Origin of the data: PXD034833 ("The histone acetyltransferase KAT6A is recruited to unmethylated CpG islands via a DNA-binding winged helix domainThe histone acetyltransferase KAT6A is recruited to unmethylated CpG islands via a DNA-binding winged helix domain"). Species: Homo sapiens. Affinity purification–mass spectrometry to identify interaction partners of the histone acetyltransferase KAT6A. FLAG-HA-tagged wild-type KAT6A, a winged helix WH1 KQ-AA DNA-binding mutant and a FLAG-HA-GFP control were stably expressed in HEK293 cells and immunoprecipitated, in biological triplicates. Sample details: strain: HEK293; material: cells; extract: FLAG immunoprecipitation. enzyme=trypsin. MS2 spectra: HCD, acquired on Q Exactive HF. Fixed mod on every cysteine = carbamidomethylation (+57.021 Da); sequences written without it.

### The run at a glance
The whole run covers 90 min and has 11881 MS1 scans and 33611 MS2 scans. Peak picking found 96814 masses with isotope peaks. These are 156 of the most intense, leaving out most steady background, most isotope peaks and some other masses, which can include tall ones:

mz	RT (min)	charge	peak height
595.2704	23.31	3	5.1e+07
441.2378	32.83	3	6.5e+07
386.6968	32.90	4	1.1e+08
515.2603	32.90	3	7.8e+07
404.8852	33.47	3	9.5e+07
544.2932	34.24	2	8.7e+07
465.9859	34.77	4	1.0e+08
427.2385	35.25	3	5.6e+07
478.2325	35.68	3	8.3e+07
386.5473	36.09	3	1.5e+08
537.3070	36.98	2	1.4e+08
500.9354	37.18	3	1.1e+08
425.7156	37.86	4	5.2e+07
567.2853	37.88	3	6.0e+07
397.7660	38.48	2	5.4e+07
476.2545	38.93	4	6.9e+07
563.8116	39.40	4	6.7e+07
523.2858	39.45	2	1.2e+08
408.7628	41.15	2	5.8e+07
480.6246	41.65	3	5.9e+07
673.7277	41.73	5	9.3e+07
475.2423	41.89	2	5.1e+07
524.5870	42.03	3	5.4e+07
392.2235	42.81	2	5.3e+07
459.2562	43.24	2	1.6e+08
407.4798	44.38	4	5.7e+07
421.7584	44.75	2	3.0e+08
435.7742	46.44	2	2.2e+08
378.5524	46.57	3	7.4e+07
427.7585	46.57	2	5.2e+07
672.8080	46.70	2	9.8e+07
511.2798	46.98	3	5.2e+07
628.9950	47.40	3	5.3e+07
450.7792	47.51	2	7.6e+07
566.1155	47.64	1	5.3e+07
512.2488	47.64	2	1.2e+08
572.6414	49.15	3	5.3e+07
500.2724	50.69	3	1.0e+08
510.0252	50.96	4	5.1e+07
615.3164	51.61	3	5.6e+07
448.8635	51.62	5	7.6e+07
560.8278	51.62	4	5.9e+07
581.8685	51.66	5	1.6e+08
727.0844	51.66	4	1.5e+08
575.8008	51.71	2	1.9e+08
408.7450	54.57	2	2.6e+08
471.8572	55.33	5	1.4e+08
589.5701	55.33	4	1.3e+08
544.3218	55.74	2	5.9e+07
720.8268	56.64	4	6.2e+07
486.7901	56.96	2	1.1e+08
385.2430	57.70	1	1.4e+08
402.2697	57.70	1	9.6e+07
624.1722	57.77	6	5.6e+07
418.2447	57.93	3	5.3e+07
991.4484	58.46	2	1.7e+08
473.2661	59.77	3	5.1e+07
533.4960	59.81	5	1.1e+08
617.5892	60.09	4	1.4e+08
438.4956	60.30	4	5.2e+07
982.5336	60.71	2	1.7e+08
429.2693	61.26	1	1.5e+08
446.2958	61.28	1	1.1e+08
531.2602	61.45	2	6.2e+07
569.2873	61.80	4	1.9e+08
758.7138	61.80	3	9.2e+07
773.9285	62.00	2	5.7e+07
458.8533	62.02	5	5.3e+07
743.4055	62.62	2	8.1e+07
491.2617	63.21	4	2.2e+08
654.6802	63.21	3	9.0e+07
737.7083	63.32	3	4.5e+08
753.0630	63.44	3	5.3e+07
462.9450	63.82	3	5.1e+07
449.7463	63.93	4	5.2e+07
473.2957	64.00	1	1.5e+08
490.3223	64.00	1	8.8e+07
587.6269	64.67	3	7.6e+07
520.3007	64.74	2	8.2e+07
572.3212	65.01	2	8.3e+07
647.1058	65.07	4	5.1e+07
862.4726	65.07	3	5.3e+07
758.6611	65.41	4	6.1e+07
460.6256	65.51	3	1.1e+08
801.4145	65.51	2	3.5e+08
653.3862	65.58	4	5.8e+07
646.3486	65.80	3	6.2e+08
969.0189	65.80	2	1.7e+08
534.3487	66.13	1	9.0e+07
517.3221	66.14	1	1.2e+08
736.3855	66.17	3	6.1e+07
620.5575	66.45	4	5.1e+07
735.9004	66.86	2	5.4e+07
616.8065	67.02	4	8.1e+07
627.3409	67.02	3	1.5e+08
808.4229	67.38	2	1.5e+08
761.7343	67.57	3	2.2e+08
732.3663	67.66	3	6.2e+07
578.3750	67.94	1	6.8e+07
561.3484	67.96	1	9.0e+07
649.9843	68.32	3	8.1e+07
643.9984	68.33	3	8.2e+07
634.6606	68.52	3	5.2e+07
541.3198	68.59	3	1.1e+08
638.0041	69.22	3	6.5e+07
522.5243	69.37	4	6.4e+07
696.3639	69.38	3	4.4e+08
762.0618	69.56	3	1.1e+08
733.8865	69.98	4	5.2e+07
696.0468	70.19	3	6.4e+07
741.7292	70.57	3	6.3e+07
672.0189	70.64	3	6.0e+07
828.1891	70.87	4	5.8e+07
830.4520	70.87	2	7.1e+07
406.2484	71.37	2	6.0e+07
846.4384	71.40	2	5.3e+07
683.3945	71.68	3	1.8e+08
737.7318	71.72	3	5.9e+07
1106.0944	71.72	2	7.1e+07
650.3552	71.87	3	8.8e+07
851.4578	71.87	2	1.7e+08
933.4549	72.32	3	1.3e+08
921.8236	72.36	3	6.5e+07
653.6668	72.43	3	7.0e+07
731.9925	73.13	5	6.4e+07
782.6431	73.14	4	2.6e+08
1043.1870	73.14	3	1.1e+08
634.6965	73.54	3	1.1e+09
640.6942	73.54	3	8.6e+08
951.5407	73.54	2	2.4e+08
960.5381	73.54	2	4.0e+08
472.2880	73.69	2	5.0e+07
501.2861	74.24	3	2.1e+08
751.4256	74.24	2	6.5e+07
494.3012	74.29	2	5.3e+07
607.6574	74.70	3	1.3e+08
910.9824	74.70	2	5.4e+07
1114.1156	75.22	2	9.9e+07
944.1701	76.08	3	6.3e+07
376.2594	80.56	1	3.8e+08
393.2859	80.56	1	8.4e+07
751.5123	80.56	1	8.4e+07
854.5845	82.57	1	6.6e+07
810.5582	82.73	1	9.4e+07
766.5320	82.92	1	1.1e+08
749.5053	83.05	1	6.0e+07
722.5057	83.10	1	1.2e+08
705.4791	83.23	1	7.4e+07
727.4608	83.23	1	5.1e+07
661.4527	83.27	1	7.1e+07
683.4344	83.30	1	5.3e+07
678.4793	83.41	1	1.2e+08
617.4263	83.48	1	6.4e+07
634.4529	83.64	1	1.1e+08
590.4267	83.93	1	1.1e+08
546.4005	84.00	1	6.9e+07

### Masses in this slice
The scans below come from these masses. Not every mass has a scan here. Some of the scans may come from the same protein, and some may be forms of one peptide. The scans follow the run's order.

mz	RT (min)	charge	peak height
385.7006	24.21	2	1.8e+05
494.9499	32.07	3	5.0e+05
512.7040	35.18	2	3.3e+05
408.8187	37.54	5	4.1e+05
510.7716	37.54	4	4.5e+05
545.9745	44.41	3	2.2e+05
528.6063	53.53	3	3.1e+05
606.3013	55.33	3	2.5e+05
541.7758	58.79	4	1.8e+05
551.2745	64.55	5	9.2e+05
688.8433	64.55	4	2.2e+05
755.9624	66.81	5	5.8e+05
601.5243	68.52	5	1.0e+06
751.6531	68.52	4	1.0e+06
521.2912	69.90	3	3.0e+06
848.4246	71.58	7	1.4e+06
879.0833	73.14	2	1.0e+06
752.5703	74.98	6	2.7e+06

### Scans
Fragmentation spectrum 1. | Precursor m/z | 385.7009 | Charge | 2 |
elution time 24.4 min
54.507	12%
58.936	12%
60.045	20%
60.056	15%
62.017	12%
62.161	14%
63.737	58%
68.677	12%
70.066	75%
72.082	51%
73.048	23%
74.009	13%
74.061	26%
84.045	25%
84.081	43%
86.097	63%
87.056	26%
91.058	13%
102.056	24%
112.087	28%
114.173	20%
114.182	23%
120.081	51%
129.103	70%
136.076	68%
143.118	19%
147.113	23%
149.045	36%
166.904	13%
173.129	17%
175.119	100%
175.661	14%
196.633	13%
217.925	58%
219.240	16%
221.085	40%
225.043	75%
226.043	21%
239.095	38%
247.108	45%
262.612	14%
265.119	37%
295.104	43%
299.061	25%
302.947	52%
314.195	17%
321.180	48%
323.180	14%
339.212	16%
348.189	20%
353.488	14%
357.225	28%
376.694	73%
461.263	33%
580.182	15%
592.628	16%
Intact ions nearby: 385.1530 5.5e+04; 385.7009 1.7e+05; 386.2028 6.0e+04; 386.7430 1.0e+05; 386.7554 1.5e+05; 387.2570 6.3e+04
Shortlist: no reliable match

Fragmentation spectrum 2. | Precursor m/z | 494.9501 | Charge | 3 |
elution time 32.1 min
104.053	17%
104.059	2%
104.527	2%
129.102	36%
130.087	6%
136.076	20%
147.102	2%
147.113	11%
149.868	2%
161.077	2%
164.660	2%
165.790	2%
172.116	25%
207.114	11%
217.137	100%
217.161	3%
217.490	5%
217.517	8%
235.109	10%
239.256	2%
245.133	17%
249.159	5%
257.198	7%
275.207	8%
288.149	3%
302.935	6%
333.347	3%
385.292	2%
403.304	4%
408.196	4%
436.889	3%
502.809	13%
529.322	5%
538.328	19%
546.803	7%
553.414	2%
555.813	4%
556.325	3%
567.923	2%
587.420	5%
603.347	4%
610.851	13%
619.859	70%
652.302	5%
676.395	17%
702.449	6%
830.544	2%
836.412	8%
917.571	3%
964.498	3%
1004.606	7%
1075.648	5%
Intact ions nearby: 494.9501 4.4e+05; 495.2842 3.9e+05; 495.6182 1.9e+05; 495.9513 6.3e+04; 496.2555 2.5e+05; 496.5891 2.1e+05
Shortlist:
- MIYASSKDAIKKK: 0.99
Source protein: Cofilin-1 (CFL1, P23528) (or a close relative)
Peak annotations: 104.053 = imm M | 129.102 = y(1)-H2O | 130.087 = y(1)-NH3 | 136.076 = imm Y | 147.113 = y(1) | 207.114 = internal YA-CO | 217.137 = a(2) | 235.109 = internal YA | 245.133 = b(2) | 257.198 = y(2)-H2O | 275.207 = y(2) | 385.292 = y(3)-H2O | 403.304 = y(3) | 408.196 = b(3) | 502.809 = y(9)²⁺ | 529.322 = y(10)-H2O²⁺ | 538.328 = y(10)²⁺ | 587.420 = y(5) | 610.851 = y(11)-H2O²⁺ | 619.859 = y(11)²⁺ | 676.395 = y(12)²⁺ | 702.449 = y(6) | 830.544 = y(7) | 917.571 = y(8) | 1004.606 = y(9) | 1075.648 = y(10)

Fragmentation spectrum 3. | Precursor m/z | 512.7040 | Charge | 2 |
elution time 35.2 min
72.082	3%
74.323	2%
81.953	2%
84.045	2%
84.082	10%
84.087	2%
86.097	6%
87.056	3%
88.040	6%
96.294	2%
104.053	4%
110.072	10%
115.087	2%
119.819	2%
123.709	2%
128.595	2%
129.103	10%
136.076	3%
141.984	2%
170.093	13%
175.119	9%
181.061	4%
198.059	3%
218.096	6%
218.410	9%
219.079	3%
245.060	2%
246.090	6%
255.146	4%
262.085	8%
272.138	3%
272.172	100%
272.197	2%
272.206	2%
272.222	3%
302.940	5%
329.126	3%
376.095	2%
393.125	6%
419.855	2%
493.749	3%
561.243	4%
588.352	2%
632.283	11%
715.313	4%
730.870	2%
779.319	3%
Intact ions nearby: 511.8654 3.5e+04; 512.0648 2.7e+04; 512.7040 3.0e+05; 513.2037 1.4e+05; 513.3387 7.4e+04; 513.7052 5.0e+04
Shortlist: no peptide assigned

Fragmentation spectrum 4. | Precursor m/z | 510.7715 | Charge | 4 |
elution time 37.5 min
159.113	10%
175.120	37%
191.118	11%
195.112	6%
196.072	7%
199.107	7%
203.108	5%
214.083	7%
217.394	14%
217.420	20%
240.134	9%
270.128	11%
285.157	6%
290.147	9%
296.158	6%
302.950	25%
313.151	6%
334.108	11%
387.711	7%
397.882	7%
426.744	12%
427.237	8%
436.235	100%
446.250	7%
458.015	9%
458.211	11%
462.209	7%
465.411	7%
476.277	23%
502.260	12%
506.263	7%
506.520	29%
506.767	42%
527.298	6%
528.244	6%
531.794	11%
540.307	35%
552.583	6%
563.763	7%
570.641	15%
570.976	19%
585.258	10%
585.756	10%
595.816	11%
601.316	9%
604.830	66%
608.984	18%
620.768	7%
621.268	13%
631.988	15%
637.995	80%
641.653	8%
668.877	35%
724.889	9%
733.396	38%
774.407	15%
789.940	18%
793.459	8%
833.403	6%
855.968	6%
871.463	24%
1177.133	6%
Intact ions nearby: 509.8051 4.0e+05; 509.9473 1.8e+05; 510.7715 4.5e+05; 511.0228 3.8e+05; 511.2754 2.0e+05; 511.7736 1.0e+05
Shortlist:
- KSDMLEKEQVAHIRAER: 0.99
Source protein: Serine/threonine-protein kinase 38-like (STK38L, Q9Y2H1)
Peak annotations: 175.120 = y(1) | 199.107 = b(2)-NH3 | 313.151 = b(3)-H2O | 334.108 = internal SDM | 426.744 = y(7)²⁺ | 446.250 = y(11)³⁺ | 476.277 = y(8)²⁺ | 506.520 = prec-NH3⁴⁺ | 506.767 = prec-NH3⁴⁺ M+1 | 531.794 = y(9)-NH3²⁺ | 540.307 = y(9)²⁺ | 570.641 = y(14)³⁺ | 570.976 = y(14)³⁺ M+1 | 604.830 = y(10)²⁺ | 608.984 = y(15)³⁺ | 637.995 = y(16)³⁺ | 668.877 = y(11)²⁺ | 724.889 = y(12)-NH3²⁺ | 733.396 = y(12)²⁺ | 789.940 = y(13)²⁺

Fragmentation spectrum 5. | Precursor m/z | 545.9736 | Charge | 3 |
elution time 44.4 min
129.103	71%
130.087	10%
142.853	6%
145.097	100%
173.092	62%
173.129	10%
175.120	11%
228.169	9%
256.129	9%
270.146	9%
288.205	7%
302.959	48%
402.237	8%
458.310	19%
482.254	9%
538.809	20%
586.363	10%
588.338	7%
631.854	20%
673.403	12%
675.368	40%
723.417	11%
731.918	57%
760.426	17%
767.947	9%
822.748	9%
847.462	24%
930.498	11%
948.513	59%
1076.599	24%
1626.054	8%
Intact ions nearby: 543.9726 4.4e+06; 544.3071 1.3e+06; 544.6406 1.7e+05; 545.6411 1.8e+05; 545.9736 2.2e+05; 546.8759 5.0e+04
Shortlist:
- TALSSVKTSSSQGIIR isolated at M+1: 0.99
Source protein: Cytoskeleton-associated protein 2 (CKAP2, Q8WWK9)
Peak annotations: 145.097 = a(2) | 173.092 = b(2) | 175.120 = y(1) | 228.169 = internal VK | 288.205 = y(2) | 402.237 = internal SSVK | 458.310 = y(4) | 538.809 = y(10)²⁺ | 586.363 = y(5) | 588.338 = y(11)²⁺ | 631.854 = y(12)²⁺ | 673.403 = y(6) | 675.368 = y(13)²⁺ | 731.918 = y(14)²⁺ | 760.426 = y(7) | 847.462 = y(8) | 930.498 = y(9)-H2O | 948.513 = y(9) | 1076.599 = y(10)

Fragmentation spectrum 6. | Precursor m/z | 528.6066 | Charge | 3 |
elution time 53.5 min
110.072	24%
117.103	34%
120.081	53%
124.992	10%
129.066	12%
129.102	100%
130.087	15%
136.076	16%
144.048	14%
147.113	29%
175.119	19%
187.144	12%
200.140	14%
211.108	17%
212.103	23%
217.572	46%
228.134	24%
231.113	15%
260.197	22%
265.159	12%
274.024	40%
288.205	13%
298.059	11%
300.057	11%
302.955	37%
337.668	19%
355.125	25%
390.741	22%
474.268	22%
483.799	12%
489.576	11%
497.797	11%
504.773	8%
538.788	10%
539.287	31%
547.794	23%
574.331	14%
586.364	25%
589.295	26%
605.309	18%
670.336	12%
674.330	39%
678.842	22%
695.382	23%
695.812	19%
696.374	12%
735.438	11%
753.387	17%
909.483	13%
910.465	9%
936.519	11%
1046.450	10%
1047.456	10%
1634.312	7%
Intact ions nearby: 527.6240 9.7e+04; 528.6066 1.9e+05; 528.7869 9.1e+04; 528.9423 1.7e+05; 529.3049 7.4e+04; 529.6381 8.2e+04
Shortlist:
- VQFDGTNSAFKELK: 0.99
Source protein: Cytoskeleton-associated protein 2 (CKAP2, Q8WWK9)
Peak annotations: 120.081 = imm F | 129.102 = y(1)-H2O | 130.087 = y(1)-NH3 | 147.113 = y(1) | 200.140 = a(2) | 211.108 = b(2)-NH3 | 228.134 = b(2) | 260.197 = y(2) | 538.788 = y(10)-H2O²⁺ | 539.287 = y(10)-NH3²⁺ | 547.794 = y(10)²⁺ | 589.295 = b(11)-H2O²⁺ | 605.309 = y(11)²⁺ | 670.336 = y(12)-NH3²⁺ | 678.842 = y(12)²⁺ | 735.438 = y(6) | 936.519 = y(8)

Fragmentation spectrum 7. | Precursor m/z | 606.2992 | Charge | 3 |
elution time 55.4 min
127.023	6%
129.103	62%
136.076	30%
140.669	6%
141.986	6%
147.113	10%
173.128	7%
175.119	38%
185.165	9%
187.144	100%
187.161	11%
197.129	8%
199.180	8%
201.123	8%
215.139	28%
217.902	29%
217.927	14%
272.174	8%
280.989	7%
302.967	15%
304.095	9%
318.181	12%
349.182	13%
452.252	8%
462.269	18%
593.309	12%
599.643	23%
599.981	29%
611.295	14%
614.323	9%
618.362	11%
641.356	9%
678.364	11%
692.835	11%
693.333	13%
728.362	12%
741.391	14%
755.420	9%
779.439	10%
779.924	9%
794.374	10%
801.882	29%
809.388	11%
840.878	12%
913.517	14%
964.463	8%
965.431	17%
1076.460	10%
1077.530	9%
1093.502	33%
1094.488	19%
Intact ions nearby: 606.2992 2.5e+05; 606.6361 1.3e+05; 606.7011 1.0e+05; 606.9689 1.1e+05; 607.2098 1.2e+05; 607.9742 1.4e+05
Shortlist:
- TLFAYKQENEMLSSR: 0.99
Source protein: a variant or close relative of Cytoskeleton-associated protein 2 (CKAP2, Q8WWK9)
Peak annotations: 136.076 = imm Y | 173.128 = internal LS-CO | 175.119 = y(1) | 187.144 = a(2) | 197.129 = b(2)-H2O | 201.123 = internal LS | 215.139 = b(2) | 349.182 = y(3) | 462.269 = y(4) | 593.309 = y(5) | 611.295 = y(10)²⁺ | 692.835 = y(11)²⁺ | 693.333 = y(11)²⁺ M+1 | 728.362 = y(12)²⁺ | 801.882 = y(13)²⁺ | 964.463 = b(8)-NH3 | 965.431 = y(8) | 1076.460 = y(9)-NH3 | 1077.530 = b(9)-H2O | 1093.502 = y(9)

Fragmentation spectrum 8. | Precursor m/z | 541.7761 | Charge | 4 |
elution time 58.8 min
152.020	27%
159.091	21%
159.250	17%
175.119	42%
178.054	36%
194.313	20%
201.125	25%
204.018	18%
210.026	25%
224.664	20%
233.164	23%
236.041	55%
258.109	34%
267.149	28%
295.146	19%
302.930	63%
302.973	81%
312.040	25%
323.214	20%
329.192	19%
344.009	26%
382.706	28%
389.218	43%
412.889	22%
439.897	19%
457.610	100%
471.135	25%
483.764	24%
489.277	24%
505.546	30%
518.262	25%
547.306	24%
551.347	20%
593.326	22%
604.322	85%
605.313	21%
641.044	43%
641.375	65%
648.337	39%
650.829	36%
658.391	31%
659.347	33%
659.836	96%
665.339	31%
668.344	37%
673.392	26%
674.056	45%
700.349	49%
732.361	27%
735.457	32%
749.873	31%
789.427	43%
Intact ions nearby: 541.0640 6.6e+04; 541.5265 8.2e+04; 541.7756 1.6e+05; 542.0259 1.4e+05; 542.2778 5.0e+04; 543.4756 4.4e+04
Shortlist:
- FLQEFYQDDELGKKQFK isolated at M+1: 0.85
Source protein: DNA replication licensing factor MCM7 (MCM7, P33993)
Peak annotations: 233.164 = a(2) | 389.218 = b(3) | 518.262 = b(4) | 604.322 = y(10)²⁺ | 659.347 = y(11)-H2O²⁺ | 659.836 = y(11)-NH3²⁺ | 665.339 = b(5) | 668.344 = y(11)²⁺ | 735.457 = y(6) | 749.873 = y(12)²⁺

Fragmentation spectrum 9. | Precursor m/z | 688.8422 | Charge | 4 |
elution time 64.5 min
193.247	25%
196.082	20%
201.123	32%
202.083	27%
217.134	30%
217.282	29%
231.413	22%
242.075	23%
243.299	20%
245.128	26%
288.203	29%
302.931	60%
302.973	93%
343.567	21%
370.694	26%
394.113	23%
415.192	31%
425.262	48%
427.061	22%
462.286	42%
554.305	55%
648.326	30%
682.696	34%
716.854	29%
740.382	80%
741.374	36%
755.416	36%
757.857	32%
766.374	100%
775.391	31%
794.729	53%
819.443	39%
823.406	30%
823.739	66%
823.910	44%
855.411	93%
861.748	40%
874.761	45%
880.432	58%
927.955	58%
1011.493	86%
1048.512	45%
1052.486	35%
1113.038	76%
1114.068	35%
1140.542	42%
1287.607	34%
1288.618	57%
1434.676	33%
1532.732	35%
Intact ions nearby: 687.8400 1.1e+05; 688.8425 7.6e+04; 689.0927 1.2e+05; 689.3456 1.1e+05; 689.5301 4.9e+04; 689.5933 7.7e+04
Shortlist:
- IGNSGVEEIKGHPFFEGVDWEHIR: 0.99
Source protein: Serine/threonine-protein kinase 38-like (STK38L, Q9Y2H1)
Peak annotations: 202.083 = internal NS | 217.134 = internal PF-CO | 245.128 = internal PF | 288.203 = y(2) | 370.694 = y(5)²⁺ | 425.262 = y(3) | 554.305 = y(4) | 740.382 = y(5) | 757.857 = y(12)-NH3²⁺ | 766.374 = y(12)²⁺ | 775.391 = y(19)³⁺ | 823.406 = y(21)³⁺ | 823.739 = y(21)³⁺ M+1 | 855.411 = y(6) | 880.432 = y(23)³⁺ | 1011.493 = y(8) | 1048.512 = y(17)²⁺ | 1113.038 = y(18)²⁺ | 1140.542 = y(9) | 1287.607 = y(10) | 1434.676 = y(11)

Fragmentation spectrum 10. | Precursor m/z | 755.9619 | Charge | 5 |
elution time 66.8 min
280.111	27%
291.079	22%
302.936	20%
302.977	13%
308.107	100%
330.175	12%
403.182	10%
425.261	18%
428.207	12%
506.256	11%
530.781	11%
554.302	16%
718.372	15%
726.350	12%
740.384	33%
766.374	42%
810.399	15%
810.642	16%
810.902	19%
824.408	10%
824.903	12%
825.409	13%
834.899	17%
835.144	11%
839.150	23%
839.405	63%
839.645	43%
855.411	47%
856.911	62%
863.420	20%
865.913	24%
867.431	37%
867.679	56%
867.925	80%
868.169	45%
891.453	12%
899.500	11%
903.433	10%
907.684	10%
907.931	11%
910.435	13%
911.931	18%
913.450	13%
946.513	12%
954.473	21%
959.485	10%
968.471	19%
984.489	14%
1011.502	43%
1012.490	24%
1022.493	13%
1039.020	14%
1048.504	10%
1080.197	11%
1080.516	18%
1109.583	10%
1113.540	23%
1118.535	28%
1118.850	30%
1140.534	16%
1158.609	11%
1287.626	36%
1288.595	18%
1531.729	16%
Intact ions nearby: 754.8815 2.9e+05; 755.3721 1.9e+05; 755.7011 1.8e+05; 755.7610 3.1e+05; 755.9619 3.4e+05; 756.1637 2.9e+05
Shortlist:
- FCIDSENRIGNSGVEEIKGHPFFEGVDWEHIR isolated at M+2: 0.80
- FCIDSENRIGN(deam)SGVEEIKGHPFFEGVDWEHIR isolated at M+1: 0.05
- FCIDSEN(deam)RIGNSGVEEIKGHPFFEGVDWEHIR isolated at M+1: 0.05
Source protein: Serine/threonine-protein kinase 38-like (STK38L, Q9Y2H1)
Peak annotations for the first candidate: 280.111 = a(2) | 308.107 = b(2) | 403.182 = b(3)-H2O | 425.261 = y(3) | 428.207 = y(6)²⁺ | 506.256 = y(8)²⁺ | 554.302 = y(4) | 740.384 = y(5) | 766.374 = y(12)²⁺ | 834.899 = y(13)²⁺ | 855.411 = y(6) | 863.420 = y(14)²⁺ | 954.473 = y(7) | 1011.502 = y(8) | 1048.504 = y(17)²⁺ | 1080.197 = y(28)³⁺ | 1118.535 = y(29)³⁺ | 1140.534 = y(9) | 1287.626 = y(10) | 1288.595 = b(11)-H2O | 1531.729 = y(12)

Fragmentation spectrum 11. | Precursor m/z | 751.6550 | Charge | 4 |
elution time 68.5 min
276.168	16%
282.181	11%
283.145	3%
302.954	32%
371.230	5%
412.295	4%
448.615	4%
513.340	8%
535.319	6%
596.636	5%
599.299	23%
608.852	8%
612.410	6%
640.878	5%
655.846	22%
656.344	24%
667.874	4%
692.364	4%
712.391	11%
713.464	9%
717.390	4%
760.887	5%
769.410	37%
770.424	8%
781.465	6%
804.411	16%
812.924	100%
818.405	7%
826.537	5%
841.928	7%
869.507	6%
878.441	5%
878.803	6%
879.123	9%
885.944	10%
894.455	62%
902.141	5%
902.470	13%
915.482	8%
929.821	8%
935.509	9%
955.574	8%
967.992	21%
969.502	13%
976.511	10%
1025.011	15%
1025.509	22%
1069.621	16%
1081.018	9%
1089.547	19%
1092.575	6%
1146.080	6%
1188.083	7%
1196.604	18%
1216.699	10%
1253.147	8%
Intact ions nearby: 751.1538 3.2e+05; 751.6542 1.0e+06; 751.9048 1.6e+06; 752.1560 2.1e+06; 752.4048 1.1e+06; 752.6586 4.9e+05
Shortlist:
- VTVAKLTLENFYSNLILQHEERETR: 0.99
Source protein: Serine/threonine-protein kinase 38-like (STK38L, Q9Y2H1)
Peak annotations: 276.168 = y(2) | 282.181 = b(3)-H2O | 371.230 = b(4) | 412.295 = internal VAKL | 535.319 = b(10)²⁺ | 596.636 = y(14)³⁺ | 599.299 = y(9)²⁺ | 608.852 = b(11)²⁺ | 612.410 = b(6) | 655.846 = y(10)²⁺ | 656.344 = y(10)²⁺ M+1 | 712.391 = y(11)²⁺ | 713.464 = b(7) | 760.887 = y(12)-NH3²⁺ | 769.410 = y(12)²⁺ | 804.411 = y(13)-NH3²⁺ | 812.924 = y(13)²⁺ | 826.537 = b(8) | 885.944 = y(14)-NH3²⁺ | 894.455 = y(14)²⁺ | 902.141 = y(22)³⁺ | 902.470 = y(22)³⁺ M+1 | 955.574 = b(9) | 967.992 = y(15)²⁺ | 1025.011 = y(16)²⁺ | 1025.509 = y(16)²⁺ M+1 | 1069.621 = b(10) | 1081.018 = y(17)-NH3²⁺ | 1089.547 = y(17)²⁺ | 1146.080 = y(18)²⁺ | 1188.083 = y(19)-NH3²⁺ | 1196.604 = y(19)²⁺ | 1216.699 = b(11) | 1253.147 = y(20)²⁺

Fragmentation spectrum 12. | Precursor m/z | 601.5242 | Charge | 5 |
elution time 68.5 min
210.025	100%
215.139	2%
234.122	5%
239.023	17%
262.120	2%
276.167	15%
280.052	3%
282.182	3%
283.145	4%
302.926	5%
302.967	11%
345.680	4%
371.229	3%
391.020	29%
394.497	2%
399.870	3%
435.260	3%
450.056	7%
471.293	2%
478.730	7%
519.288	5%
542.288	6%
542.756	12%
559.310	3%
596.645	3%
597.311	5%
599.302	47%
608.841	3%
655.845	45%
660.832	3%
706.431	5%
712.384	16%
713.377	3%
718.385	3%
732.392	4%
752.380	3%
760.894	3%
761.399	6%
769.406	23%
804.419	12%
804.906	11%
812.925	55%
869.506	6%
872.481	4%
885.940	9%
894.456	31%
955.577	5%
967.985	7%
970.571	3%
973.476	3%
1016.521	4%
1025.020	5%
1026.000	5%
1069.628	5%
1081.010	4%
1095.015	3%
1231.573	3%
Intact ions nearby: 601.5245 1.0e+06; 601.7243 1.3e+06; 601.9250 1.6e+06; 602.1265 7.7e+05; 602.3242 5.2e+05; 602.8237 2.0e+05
The same neutral mass as scan 11, in a different charge state and at about the same time. Shared peaks include that scan's y(10)²⁺, y(11)²⁺, y(12)²⁺, y(13)²⁺, y(14)²⁺, y(14)³⁺, y(15)²⁺ and y(16)²⁺.
Shortlist:
- VTVAKLTLENFYSNLILQHEERETR: 0.99
Source protein: Serine/threonine-protein kinase 38-like (STK38L, Q9Y2H1)
Peak annotations: 215.139 = internal LT | 234.122 = internal NF-CO | 262.120 = internal NF | 276.167 = y(2) | 282.182 = b(3)-H2O | 345.680 = y(5)²⁺ | 371.229 = b(4) | 399.870 = y(9)³⁺ | 478.730 = y(7)²⁺ | 542.288 = y(13)³⁺ | 542.756 = y(8)²⁺ | 596.645 = y(14)³⁺ | 599.302 = y(9)²⁺ | 608.841 = b(11)²⁺ | 655.845 = y(10)²⁺ | 712.384 = y(11)²⁺ | 760.894 = y(12)-NH3²⁺ | 769.406 = y(12)²⁺ | 804.419 = y(13)-NH3²⁺ | 812.925 = y(13)²⁺ | 885.940 = y(14)-NH3²⁺ | 894.456 = y(14)²⁺ | 955.577 = b(9) | 967.985 = y(15)²⁺ | 1025.020 = y(16)²⁺ | 1069.628 = b(10) | 1081.010 = y(17)-NH3²⁺

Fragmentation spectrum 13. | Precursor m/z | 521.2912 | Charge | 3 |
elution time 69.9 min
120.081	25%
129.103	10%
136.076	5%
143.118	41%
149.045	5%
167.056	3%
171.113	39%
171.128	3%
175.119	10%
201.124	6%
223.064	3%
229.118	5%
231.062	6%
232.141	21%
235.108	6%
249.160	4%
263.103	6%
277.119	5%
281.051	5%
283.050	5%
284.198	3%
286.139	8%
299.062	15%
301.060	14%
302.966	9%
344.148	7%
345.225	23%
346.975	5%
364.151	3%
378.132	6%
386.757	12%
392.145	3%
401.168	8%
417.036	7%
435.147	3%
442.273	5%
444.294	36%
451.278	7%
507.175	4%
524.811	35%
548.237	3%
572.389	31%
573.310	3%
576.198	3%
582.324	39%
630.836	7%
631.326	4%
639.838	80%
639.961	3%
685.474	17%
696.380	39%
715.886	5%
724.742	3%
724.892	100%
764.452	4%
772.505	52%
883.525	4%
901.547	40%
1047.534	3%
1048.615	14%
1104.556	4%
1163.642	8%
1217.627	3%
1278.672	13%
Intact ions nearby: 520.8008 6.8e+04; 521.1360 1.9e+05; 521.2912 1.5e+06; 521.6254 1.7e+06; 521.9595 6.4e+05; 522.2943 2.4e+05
Shortlist:
- LGLDDFESLKVIGR: 0.99
Source protein: Serine/threonine-protein kinase 38-like (STK38L, Q9Y2H1)
Peak annotations: 120.081 = imm F | 143.118 = a(2) | 171.113 = b(2) | 175.119 = y(1) | 201.124 = internal SL | 229.118 = internal LD | 231.062 = internal DD | 232.141 = y(2) | 235.108 = internal DF-CO | 263.103 = internal DF | 277.119 = internal FE | 284.198 = b(3) | 286.139 = internal GLD | 344.148 = internal LDD | 345.225 = y(3) | 364.151 = internal FES | 378.132 = internal DDF | 386.757 = y(7)²⁺ | 392.145 = internal DFE | 401.168 = internal GLDD | 442.273 = y(8)-H2O²⁺ | 444.294 = y(4) | 451.278 = y(8)²⁺ | 507.175 = internal DDFE | 524.811 = y(9)²⁺ | 572.389 = y(5) | 582.324 = y(10)²⁺ | 630.836 = y(11)-H2O²⁺ | 631.326 = y(11)-NH3²⁺ | 639.838 = y(11)²⁺ | 685.474 = y(6) | 696.380 = y(12)²⁺ | 715.886 = y(13)-H2O²⁺ | 724.892 = y(13)²⁺ | 772.505 = y(7) | 901.547 = y(8) | 1048.615 = y(9) | 1163.642 = y(10) | 1278.672 = y(11)

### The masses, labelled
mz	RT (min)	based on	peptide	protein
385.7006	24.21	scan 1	unassigned	-
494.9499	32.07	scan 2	MIYASSKDAIKKK	CFL1 (or a close relative)
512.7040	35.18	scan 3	unassigned	-
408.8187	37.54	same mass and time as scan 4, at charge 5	KSDMLEKEQVAHIRAER	STK38L
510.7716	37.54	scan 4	KSDMLEKEQVAHIRAER	STK38L
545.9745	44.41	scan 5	TALSSVKTSSSQGIIR isolated at M+1	CKAP2
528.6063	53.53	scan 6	VQFDGTNSAFKELK	CKAP2
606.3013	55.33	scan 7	TLFAYKQENEMLSSR	a variant or close relative of CKAP2
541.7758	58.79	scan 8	FLQEFYQDDELGKKQFK isolated at M+1	MCM7
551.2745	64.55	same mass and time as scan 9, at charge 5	IGNSGVEEIKGHPFFEGVDWEHIR	STK38L
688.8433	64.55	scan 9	IGNSGVEEIKGHPFFEGVDWEHIR	STK38L
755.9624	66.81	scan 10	FCIDSENRIGNSGVEEIKGHPFFEGVDWEHIR isolated at M+2 (uncertain)	STK38L
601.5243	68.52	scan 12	VTVAKLTLENFYSNLILQHEERETR	STK38L
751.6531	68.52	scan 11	VTVAKLTLENFYSNLILQHEERETR	STK38L
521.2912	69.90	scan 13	LGLDDFESLKVIGR	STK38L
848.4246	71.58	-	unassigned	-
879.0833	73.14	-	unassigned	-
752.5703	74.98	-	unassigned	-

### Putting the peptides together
- Scans 4, 9, 10, 11, 12 and 13: 5 peptides of Serine/threonine-protein kinase 38-like (STK38L, Q9Y2H1). These scans cover residues 21-45, 85-98, 123-139 and 361-392 of its 464 residues.
- Scans 5, 6 and 7: 3 peptides of Cytoskeleton-associated protein 2 (CKAP2, Q8WWK9) or of its close relatives.